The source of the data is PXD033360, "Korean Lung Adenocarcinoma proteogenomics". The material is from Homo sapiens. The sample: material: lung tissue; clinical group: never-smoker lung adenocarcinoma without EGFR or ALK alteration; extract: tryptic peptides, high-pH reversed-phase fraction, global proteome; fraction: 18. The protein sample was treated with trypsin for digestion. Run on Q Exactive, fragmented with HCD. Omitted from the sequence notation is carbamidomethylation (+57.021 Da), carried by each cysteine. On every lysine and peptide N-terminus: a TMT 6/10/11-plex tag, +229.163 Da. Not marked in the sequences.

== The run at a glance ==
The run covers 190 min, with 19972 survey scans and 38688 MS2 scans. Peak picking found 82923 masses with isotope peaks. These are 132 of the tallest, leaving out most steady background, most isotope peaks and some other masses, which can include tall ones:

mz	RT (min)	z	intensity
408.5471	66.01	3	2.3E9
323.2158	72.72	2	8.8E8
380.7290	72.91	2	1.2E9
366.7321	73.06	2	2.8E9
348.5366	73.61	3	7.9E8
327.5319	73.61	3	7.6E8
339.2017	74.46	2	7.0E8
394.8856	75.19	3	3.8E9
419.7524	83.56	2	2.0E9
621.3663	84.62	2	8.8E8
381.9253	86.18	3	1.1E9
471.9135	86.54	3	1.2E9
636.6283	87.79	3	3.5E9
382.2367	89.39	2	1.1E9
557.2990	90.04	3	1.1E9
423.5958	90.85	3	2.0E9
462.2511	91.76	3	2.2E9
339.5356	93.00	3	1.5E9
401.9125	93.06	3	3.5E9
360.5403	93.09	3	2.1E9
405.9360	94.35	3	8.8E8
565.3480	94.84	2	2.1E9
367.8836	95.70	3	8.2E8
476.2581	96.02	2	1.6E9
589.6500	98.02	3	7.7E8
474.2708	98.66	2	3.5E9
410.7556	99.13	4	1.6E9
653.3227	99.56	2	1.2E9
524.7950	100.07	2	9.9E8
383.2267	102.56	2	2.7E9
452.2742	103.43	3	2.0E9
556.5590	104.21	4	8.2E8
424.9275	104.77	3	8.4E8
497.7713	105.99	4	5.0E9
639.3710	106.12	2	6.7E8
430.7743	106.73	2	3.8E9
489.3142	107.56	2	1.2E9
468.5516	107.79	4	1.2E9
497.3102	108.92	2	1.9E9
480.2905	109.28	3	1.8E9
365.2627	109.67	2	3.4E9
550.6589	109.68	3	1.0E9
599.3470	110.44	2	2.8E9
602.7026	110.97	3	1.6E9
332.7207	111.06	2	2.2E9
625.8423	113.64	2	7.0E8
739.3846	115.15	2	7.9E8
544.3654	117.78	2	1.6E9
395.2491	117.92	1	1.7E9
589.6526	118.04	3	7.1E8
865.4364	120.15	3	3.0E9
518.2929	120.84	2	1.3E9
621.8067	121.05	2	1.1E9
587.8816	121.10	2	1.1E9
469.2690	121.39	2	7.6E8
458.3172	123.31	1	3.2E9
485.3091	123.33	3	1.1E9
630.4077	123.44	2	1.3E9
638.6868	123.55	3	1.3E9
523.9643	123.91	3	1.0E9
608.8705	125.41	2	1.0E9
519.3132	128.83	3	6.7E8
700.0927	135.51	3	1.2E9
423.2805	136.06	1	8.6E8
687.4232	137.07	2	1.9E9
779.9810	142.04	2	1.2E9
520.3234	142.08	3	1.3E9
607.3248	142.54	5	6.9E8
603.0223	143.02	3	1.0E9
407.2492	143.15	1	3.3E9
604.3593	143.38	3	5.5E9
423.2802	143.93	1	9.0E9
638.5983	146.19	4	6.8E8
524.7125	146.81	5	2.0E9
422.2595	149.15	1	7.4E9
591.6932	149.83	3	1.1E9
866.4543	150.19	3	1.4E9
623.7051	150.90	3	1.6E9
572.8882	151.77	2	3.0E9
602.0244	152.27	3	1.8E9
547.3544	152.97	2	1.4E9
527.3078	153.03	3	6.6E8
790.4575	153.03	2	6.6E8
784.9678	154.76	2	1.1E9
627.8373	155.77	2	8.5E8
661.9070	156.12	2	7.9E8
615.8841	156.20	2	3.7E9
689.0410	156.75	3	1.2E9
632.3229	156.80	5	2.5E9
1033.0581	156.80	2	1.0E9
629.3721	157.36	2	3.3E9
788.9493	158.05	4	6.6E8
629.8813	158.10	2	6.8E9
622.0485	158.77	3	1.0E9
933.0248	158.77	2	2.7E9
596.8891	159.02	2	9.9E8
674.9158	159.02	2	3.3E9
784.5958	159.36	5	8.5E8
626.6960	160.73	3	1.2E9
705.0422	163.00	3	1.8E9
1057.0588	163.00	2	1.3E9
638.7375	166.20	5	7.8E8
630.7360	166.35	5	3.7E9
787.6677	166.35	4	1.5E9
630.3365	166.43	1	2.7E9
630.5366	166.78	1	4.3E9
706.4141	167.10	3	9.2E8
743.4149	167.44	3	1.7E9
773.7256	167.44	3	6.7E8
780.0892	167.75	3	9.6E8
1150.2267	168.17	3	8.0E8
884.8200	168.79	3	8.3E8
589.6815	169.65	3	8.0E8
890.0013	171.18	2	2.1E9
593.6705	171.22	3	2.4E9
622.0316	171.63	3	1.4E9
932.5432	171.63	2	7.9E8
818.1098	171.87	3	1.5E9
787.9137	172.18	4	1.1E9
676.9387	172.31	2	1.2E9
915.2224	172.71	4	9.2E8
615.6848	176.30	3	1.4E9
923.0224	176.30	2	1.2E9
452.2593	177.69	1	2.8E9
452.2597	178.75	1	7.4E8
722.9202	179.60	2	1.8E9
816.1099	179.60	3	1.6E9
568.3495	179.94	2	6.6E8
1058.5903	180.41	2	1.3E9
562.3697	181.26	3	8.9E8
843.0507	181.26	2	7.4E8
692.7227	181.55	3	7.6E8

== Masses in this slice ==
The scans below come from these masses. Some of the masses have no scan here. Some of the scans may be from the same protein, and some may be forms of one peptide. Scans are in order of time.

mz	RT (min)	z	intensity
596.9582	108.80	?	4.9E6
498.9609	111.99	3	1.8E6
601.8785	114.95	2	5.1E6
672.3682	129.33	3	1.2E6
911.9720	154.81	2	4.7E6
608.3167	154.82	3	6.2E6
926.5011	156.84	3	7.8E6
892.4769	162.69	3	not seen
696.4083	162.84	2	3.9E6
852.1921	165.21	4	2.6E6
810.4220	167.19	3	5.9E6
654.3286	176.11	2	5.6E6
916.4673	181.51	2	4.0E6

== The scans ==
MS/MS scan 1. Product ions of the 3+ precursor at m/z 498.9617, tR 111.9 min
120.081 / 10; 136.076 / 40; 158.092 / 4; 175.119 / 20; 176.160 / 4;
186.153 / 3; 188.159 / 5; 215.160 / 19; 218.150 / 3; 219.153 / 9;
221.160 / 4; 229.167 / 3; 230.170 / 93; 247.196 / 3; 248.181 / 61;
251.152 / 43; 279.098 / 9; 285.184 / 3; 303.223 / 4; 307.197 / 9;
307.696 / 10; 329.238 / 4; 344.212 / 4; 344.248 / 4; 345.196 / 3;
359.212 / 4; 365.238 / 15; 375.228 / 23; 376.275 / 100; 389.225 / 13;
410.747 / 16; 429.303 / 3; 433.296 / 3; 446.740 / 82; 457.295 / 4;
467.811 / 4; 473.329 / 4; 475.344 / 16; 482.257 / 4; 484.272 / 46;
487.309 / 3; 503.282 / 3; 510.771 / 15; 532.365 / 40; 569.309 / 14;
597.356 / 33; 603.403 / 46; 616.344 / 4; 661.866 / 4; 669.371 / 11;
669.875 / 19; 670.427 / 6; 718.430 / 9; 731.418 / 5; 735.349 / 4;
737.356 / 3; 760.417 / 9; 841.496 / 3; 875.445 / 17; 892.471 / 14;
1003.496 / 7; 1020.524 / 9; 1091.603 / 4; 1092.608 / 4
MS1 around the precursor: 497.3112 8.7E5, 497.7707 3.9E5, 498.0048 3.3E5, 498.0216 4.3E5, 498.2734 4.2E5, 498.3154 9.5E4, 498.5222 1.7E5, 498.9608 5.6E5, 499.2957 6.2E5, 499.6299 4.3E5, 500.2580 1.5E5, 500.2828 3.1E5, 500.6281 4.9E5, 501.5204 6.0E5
Ranked matches:
1. RDLYDAGVK: very strong, 98%
Protein: Annexin A2 (ANXA2, P07355)
Peaks accounted for:
376.28,y1
475.34,y2
532.37,y3
603.40,y4
718.43,y5
251.15,b2^2
307.70,b3^2
389.23,b4^2
892.47,b5
446.74,b5^2
482.26,b6^2
1020.52,b7
510.77,b7^2
1091.60,y8-H2O
484.27,b2-NH3
597.36,b3-NH3
760.42,b4-NH3
875.45,b5-NH3
1003.50,b7-NH3
279.10,int(YD)
136.08,imm(Y)
230.17,whole tag
1092.61,y8-H2O+i

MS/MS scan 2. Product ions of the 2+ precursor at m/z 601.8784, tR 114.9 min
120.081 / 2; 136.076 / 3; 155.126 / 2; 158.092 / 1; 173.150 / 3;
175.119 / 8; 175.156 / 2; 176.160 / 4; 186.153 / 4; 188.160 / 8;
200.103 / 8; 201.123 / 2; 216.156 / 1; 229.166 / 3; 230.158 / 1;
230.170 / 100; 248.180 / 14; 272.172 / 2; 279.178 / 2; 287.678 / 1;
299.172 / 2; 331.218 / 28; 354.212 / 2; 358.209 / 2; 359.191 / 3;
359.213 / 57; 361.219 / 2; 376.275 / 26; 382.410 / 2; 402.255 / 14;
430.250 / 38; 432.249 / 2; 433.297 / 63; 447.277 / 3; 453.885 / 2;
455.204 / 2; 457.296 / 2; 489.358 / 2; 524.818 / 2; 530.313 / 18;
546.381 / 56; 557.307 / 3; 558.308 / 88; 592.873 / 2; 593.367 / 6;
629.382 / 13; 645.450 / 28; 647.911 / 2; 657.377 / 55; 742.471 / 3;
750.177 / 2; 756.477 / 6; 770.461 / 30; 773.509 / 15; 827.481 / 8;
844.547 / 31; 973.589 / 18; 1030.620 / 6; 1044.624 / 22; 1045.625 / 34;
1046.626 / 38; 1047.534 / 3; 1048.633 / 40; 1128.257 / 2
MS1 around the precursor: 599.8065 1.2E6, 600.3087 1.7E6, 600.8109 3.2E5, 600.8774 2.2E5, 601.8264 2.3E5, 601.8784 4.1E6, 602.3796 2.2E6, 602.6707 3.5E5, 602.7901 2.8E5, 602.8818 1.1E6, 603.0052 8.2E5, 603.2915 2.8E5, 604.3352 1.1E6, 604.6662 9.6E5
Ranked matches:
1. EAQVLGK: very strong, 99%
Protein: Rhotekin (RTKN, Q9BST9)
Peaks accounted for:
376.28,y1
433.30,y2
546.38,y3
645.45,y4
773.51,y5
844.55,y6
359.21,b1
430.25,b2
558.31,b3
657.38,b4
770.46,b5
827.48,b6
756.48,y5-NH3
331.22,a1
402.26,a2
530.31,a3
629.38,a4
742.47,a5
592.87,precursor-H2O^2
593.37,precursor-NH3^2
200.10,int(AQ)
299.17,int(AQV)
230.17,whole tag

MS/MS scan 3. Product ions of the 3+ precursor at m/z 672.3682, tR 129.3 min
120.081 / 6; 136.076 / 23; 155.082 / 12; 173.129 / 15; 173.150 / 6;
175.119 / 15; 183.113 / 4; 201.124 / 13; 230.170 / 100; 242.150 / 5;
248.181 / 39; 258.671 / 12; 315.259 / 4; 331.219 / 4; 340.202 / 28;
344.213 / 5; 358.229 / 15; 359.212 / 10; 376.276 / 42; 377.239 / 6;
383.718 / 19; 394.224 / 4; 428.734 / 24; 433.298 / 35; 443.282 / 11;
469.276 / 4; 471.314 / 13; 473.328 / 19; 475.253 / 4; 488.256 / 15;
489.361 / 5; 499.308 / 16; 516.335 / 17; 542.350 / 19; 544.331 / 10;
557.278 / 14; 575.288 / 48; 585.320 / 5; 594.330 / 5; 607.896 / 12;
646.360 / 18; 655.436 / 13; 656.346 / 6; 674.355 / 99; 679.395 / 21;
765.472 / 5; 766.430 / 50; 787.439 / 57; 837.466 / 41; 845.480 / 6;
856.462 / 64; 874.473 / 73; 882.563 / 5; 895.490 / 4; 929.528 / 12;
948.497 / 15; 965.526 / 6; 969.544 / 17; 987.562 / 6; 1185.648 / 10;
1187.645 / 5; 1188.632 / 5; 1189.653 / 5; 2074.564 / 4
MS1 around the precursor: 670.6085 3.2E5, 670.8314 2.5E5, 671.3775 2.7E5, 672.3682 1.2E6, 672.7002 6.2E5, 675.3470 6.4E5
Ranked matches: no reliable match

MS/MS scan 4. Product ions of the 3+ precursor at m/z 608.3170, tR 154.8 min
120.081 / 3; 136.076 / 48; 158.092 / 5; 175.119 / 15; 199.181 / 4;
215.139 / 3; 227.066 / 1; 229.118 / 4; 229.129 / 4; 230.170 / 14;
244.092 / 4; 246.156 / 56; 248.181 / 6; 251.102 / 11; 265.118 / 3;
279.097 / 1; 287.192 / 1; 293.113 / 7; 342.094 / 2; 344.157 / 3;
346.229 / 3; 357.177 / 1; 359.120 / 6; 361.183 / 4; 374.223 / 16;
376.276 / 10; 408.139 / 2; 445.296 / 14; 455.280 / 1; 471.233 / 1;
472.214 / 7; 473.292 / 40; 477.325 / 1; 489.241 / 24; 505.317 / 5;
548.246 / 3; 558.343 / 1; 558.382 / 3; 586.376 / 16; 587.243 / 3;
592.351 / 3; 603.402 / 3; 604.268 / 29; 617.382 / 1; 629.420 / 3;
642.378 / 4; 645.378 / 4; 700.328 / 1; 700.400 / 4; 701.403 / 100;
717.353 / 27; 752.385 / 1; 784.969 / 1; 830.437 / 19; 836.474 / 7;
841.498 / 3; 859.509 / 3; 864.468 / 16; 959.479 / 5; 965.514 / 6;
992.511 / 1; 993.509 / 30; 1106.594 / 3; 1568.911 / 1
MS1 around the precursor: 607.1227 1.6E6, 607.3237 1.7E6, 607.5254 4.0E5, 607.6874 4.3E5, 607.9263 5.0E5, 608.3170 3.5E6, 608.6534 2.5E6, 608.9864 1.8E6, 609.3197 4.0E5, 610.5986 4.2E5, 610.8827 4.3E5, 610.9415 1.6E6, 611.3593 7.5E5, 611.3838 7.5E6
Ranked matches:
1. GSVIDYELIDQDAR: very strong, 99%
Protein: Annexin A2 (ANXA2, P07355)
Peaks accounted for:
175.12,y1
246.16,y2
361.18,y3
489.24,y4
604.27,y5
717.35,y6
830.44,y7
959.48,y8
287.19,b1
374.22,b2
473.29,b3
586.38,b4
701.40,b5
864.47,b6
993.51,b7
1106.59,b8
158.09,y1-NH3
229.13,y2-NH3
344.16,y3-NH3
471.23,y4-H2O
472.21,y4-NH3
587.24,y5-NH3
700.33,y6-NH3
455.28,b3-H2O
346.23,a2
445.30,a3
558.38,a4
836.47,a6
965.51,a7
229.12,int(ID)
244.09,int(DQ)
251.10,int(DY-CO)
265.12,int(YE-CO)
279.10,int(DY)
293.11,int(YE)
357.18,int(IDQ)
359.12,int(DQD)
408.14,int(DYE)
136.08,imm(Y)
230.17,whole tag

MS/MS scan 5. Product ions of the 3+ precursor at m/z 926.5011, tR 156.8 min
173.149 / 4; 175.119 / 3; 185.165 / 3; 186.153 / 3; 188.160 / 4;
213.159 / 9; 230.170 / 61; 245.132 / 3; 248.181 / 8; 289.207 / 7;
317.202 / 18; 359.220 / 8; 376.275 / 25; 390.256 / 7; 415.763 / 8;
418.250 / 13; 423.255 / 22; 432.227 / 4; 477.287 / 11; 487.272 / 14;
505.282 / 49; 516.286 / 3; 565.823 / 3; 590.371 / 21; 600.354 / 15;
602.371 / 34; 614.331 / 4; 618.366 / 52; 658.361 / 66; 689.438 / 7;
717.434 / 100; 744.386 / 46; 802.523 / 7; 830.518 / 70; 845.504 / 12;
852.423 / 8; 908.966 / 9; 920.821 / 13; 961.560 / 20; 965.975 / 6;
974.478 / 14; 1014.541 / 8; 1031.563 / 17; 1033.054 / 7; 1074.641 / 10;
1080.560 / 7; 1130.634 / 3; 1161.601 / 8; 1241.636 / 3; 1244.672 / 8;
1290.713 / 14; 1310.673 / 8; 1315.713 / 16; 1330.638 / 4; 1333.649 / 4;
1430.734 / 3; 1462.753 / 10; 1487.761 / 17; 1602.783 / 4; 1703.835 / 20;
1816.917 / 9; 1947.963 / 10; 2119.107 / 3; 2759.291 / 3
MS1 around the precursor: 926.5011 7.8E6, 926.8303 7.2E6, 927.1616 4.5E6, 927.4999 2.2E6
Ranked matches:
1. STSIVIMLTDGDANVGESRPEK: very strong, 99%
Protein: Inter-alpha-trypsin inhibitor heavy chain H3 (ITIH3, Q06033)
Peaks accounted for:
376.28,y1
602.37,y3
845.50,y5
423.26,y5^2
1031.56,y7
516.29,y7^2
1130.63,y8
565.82,y8^2
1244.67,y9
1315.71,y10
658.36,y10^2
1430.73,y11
1487.76,y12
744.39,y12^2
1602.78,y13
1703.84,y14
852.42,y14^2
1816.92,y15
908.97,y15^2
1947.96,y16
974.48,y16^2
1080.56,y18^2
317.20,b1
418.25,b2
505.28,b3
618.37,b4
717.43,b5
830.52,b6
961.56,b7
1074.64,b8
1290.71,b10
1462.75,b12
1014.54,y7-NH3
614.33,y9-NH3^2
965.98,y16-NH3^2
487.27,b3-H2O
600.35,b4-H2O
289.21,a1
390.26,a2
477.29,a3
590.37,a4
689.44,a5
802.52,a6
920.82,precursor-NH3^3
185.17,int(IV-CO)
213.16,int(IV)
245.13,int(IM)
230.17,whole tag

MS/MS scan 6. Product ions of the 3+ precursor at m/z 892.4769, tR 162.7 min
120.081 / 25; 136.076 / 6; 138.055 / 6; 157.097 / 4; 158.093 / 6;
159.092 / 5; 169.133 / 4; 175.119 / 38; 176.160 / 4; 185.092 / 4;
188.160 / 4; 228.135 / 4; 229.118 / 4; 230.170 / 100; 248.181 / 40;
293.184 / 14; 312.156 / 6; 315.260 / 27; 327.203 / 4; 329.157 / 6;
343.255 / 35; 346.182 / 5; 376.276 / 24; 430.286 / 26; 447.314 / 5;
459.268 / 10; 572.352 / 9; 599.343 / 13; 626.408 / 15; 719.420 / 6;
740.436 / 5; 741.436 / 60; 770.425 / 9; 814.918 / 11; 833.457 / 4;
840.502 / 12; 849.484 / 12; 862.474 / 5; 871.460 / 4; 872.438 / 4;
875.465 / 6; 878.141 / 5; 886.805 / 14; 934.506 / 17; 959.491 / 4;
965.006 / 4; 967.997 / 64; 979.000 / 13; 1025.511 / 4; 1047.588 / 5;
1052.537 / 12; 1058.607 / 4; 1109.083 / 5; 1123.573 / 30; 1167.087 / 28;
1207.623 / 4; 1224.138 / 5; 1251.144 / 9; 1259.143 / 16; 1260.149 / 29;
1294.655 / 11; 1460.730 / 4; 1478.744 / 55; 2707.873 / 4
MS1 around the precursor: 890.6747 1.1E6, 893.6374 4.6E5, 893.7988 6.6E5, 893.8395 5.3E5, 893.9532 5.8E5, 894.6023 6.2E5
Ranked matches:
1. ISPVDVNSRPSSCLTNFLLNGR: very strong, 99%
Protein: Integrator complex subunit 13 (INTS13, Q9NVM9)
Peaks accounted for:
175.12,y1
346.18,y3
459.27,y4
572.35,y5
719.42,y6
833.46,y7
934.51,y8
1047.59,y9
1207.62,y10
1294.66,y11
1478.74,y13
968.00,y17^2
1025.51,y18^2
1123.57,y20^2
1167.09,y21^2
343.26,b1
430.29,b2
626.41,b4
741.44,b5
840.50,b6
599.34,b9^2
814.92,b13^2
871.46,b14^2
979.00,b16^2
1052.54,b17^2
1109.08,b18^2
1251.14,b21^2
158.09,y1-NH3
329.16,y3-NH3
1460.73,y13-H2O
959.49,y17-NH3^2
315.26,a1
886.81,precursor-NH3^3
157.10,int(SP-CO)
185.09,int(SP)
228.14,int(LN)
312.16,int(PVD)
120.08,imm(F)
230.17,whole tag

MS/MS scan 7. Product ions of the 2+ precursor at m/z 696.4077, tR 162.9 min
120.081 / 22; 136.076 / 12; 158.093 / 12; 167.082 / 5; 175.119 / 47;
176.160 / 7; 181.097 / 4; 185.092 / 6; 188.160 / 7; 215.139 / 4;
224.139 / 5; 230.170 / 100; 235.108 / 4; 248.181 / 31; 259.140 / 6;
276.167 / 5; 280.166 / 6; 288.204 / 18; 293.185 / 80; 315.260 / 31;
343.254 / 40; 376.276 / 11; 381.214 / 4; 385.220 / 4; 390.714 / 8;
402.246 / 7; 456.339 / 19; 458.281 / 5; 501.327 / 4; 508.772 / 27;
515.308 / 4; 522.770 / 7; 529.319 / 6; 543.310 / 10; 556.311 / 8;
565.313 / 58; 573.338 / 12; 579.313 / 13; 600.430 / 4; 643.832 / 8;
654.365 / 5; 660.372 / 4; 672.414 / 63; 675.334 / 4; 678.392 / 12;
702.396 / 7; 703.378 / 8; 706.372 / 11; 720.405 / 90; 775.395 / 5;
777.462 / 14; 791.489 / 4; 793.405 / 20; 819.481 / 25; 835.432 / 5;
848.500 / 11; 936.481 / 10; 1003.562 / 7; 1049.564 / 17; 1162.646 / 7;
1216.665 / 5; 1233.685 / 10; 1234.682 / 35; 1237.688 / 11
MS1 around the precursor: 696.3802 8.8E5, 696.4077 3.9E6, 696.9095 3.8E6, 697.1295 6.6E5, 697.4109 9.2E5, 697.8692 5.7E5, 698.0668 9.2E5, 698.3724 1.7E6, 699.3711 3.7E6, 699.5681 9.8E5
Ranked matches:
1. IITDFPSLTR: very strong, 99%
Protein: MANSC domain-containing protein 1 (MANSC1, Q9H8J5)
Peaks accounted for:
175.12,y1
276.17,y2
573.34,y5
720.41,y6
835.43,y7
936.48,y8
1049.56,y9
343.25,b1
456.34,b2
672.41,b4
819.48,b5
1003.56,b7
158.09,y1-NH3
259.14,y2-NH3
556.31,y5-NH3
702.40,y6-H2O
703.38,y6-NH3
315.26,a1
791.49,a5
167.08,int(PS-H2O)
185.09,int(PS)
215.14,int(IT)
120.08,imm(F)
230.17,whole tag

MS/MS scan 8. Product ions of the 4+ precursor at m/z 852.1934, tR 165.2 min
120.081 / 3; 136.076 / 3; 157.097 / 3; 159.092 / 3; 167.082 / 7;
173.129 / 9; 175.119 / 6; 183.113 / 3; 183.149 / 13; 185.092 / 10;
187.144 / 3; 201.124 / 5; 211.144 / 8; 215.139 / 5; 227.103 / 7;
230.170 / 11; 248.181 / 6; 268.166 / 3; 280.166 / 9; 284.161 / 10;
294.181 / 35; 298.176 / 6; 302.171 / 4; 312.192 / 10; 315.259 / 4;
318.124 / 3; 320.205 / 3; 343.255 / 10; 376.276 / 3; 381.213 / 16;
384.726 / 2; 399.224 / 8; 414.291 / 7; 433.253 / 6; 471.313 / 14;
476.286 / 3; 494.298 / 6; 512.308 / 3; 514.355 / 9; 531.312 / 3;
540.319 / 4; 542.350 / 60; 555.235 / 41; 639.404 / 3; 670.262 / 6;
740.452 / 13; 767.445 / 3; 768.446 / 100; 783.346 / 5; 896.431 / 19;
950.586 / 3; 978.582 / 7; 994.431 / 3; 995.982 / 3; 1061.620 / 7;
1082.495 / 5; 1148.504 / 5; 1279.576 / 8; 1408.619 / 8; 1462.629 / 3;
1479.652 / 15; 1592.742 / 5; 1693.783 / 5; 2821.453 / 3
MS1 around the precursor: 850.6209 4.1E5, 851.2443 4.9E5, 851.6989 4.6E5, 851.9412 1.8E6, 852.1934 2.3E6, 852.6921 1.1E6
Ranked matches:
1. IAGAPEPLTVTAPSLTIAENM(+15.99)ADLIDGYCR isolated at M+1: moderate, 80%
2. IAGAPEPLTVTAP(+15.99)SLTIAENMADLIDGYCR isolated at M+1: very weak, 5%
3. something else: very weak, 15%
Localization is not certain.
Protein: Focal adhesion kinase 1 (PTK2, Q05397)
Peaks accounted for (top candidate):
175.12,y1
555.24,y4
670.26,y5
783.35,y6
896.43,y7
1082.50,y9
343.26,b1
414.29,b2
471.31,b3
542.35,b4
639.40,b5
768.45,b6
978.58,b8
318.12,y2-NH3
994.43,y8-NH3
1279.58,y11-CH4SO
1408.62,y12-CH4SO
1479.65,y13-CH4SO
1592.74,y14-CH4SO
1693.78,y15-CH4SO
1061.62,b9-H2O
315.26,a1
514.36,a4
740.45,a6
950.59,a8
157.10,int(PS-CO)
167.08,int(PS-H2O)
173.13,int(TV-CO)
183.11,int(TV-H2O)
183.15,int(PL-CO)
185.09,int(PS)
187.14,int(LT-CO)
201.12,int(TV)
211.14,int(PL)
215.14,int(LT)
227.10,int(PE)
280.17,int(PSL-H2O)
284.16,int(TVT-H2O)
294.18,int(PLT-H2O)
298.18,int(PSL)
302.17,int(TVT)
312.19,int(PLT)
399.22,int(PSLT)
512.31,int(PLTVT)
136.08,imm(Y)
230.17,whole tag

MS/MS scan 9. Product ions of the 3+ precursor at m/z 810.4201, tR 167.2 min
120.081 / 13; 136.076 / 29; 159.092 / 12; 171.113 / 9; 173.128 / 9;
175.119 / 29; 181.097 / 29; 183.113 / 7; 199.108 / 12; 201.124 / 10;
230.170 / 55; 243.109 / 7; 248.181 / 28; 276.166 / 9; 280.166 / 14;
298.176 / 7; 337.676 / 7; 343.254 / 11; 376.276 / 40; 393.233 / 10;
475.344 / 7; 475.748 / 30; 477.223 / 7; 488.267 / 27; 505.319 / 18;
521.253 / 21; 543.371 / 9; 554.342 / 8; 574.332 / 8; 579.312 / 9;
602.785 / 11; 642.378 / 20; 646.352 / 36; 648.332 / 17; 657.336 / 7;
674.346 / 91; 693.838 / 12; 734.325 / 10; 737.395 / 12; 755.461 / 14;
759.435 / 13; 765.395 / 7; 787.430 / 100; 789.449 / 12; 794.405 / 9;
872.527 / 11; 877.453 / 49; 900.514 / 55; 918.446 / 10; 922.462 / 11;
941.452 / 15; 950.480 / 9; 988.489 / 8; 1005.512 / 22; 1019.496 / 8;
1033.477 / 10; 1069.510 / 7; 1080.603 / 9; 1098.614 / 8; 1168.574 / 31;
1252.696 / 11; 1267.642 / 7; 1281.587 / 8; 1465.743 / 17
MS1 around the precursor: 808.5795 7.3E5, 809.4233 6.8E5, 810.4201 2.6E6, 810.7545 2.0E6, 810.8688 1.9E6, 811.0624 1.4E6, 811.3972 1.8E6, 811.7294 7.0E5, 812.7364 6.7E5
Ranked matches:
1. SNGWILPTVYQGM(+15.99)YNAITR: very strong, 98%
Protein: Aldo-keto reductase family 7 member A3 (AKR7A3, O95154)
Peaks accounted for:
175.12,y1
276.17,y2
574.33,y5
737.40,y6
941.45,y8
1069.51,y9
488.27,b3
674.35,b4
787.43,b5
900.51,b6
1098.61,b8
877.45,y8-CH4SO
1005.51,y9-CH4SO
1168.57,y10-CH4SO
1267.64,y11-CH4SO
1465.74,y13-CH4SO
1080.60,b8-H2O
646.35,a4
759.44,a5
280.17,int(PTV-H2O)
298.18,int(PTV)
136.08,imm(Y)
159.09,imm(W)
230.17,whole tag

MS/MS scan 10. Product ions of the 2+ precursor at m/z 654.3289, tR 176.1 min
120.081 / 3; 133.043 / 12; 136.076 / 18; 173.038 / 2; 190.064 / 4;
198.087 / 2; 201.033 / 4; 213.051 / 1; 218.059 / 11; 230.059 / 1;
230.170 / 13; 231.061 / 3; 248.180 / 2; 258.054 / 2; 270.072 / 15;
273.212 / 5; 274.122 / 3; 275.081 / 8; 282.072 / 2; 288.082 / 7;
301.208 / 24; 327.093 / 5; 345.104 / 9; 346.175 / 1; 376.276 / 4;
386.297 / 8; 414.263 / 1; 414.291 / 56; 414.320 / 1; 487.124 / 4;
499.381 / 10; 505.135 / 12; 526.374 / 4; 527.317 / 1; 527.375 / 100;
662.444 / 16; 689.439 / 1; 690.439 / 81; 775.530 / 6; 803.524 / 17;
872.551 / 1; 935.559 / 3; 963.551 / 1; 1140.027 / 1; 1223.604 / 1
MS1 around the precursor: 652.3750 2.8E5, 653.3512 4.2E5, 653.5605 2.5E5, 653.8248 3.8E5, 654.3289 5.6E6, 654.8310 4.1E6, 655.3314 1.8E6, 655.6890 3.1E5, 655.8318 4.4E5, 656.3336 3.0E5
Ranked matches:
1. ALLYLCGGD(-18.01)D: weak, 45%
2. ALLYLCGGDD(-18.01): weak, 45%
Localization is not certain.
Protein: Annexin A2 (ANXA2, P07355) (or a close relative)
Peaks accounted for (top candidate):
231.06,y2
288.08,y3
345.10,y4
505.14,y5
301.21,b1
414.29,b2
527.38,b3
690.44,b4
803.52,b5
963.55,b6
213.05,y2-H2O
270.07,y3-H2O
327.09,y4-H2O
487.12,y5-H2O
273.21,a1
386.30,a2
499.38,a3
662.44,a4
775.53,a5
935.56,a6
190.06,int(CG-CO)
218.06,int(CG)
274.12,int(LC)
275.08,int(CGG)
133.04,imm(C(cam))
136.08,imm(Y)
230.17,whole tag

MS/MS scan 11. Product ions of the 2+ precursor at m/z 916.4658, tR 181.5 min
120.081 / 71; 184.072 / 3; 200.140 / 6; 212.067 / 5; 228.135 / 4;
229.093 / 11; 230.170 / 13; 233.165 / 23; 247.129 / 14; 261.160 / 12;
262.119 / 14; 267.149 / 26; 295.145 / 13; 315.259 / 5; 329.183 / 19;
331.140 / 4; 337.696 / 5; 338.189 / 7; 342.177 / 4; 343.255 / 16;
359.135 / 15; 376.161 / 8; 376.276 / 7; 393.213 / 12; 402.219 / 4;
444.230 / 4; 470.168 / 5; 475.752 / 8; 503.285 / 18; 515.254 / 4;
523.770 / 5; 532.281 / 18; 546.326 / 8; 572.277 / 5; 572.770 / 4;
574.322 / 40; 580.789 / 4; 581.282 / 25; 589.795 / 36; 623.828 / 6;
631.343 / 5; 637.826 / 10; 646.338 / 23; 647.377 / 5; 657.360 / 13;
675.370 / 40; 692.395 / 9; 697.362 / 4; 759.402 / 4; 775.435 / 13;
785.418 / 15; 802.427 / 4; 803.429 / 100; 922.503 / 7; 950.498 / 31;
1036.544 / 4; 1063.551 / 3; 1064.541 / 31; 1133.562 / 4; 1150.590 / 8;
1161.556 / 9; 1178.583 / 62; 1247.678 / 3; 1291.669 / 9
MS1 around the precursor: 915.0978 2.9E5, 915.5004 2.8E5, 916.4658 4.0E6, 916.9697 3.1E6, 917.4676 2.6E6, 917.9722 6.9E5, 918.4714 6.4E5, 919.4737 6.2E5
Ranked matches:
1. LCATQFNNIFFLD: very strong, 99%
Protein: Vacuolar fusion protein CCZ1 homolog (CCZ1, P86791)
Peaks accounted for:
247.13,y2
343.26,b1
503.29,b2
574.32,b3
675.37,b4
803.43,b5
950.50,b6
1064.54,b7
1178.58,b8
1291.67,b9
657.36,b4-H2O
785.42,b5-H2O
1161.56,b8-NH3
315.26,a1
546.33,a3
647.38,a4
775.44,a5
922.50,a6
1036.54,a7
1150.59,a8
200.14,int(NI-CO)
228.14,int(NI)
229.09,int(NN)
233.17,int(IF-CO)
261.16,int(IF)
262.12,int(FN)
267.15,int(FF-CO)
295.15,int(FF)
342.18,int(NNI)
376.16,int(FNN)
120.08,imm(F)
230.17,whole tag

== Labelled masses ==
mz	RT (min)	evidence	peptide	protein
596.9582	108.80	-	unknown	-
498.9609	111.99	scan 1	RDLYDAGVK	ANXA2
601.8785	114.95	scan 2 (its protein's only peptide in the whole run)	EAQVLGK	RTKN (rests on one peptide)
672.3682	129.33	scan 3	unknown	-
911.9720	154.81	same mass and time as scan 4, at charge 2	GSVIDYELIDQDAR	ANXA2
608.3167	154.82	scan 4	GSVIDYELIDQDAR	ANXA2
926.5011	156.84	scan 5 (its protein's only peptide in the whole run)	STSIVIMLTDGDANVGESRPEK	ITIH3 (rests on one peptide)
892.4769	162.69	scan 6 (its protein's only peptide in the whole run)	ISPVDVNSRPSSCLTNFLLNGR	INTS13 (rests on one peptide)
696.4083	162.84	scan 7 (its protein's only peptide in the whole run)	IITDFPSLTR	MANSC1 (rests on one peptide)
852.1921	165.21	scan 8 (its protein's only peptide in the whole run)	IAGAPEPLTVTAPSLTIAENM(+15.99)ADLIDGYCR isolated at M+1 (site uncertain)	PTK2 (rests on one peptide)
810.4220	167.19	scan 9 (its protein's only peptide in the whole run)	SNGWILPTVYQGM(+15.99)YNAITR	AKR7A3 (rests on one peptide)
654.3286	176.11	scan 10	ALLYLCGGD(-18.01)D (site uncertain)	ANXA2 (or a close relative)
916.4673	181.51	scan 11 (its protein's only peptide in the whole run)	LCATQFNNIFFLD	CCZ1 (rests on one peptide)

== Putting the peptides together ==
- Scans 1, 4 and 10: 3 peptides of Annexin A2 (ANXA2, P07355). These scans cover residues 183-204 and 330-339 of its 339 residues. 1 of the peptides could also come from a close relative.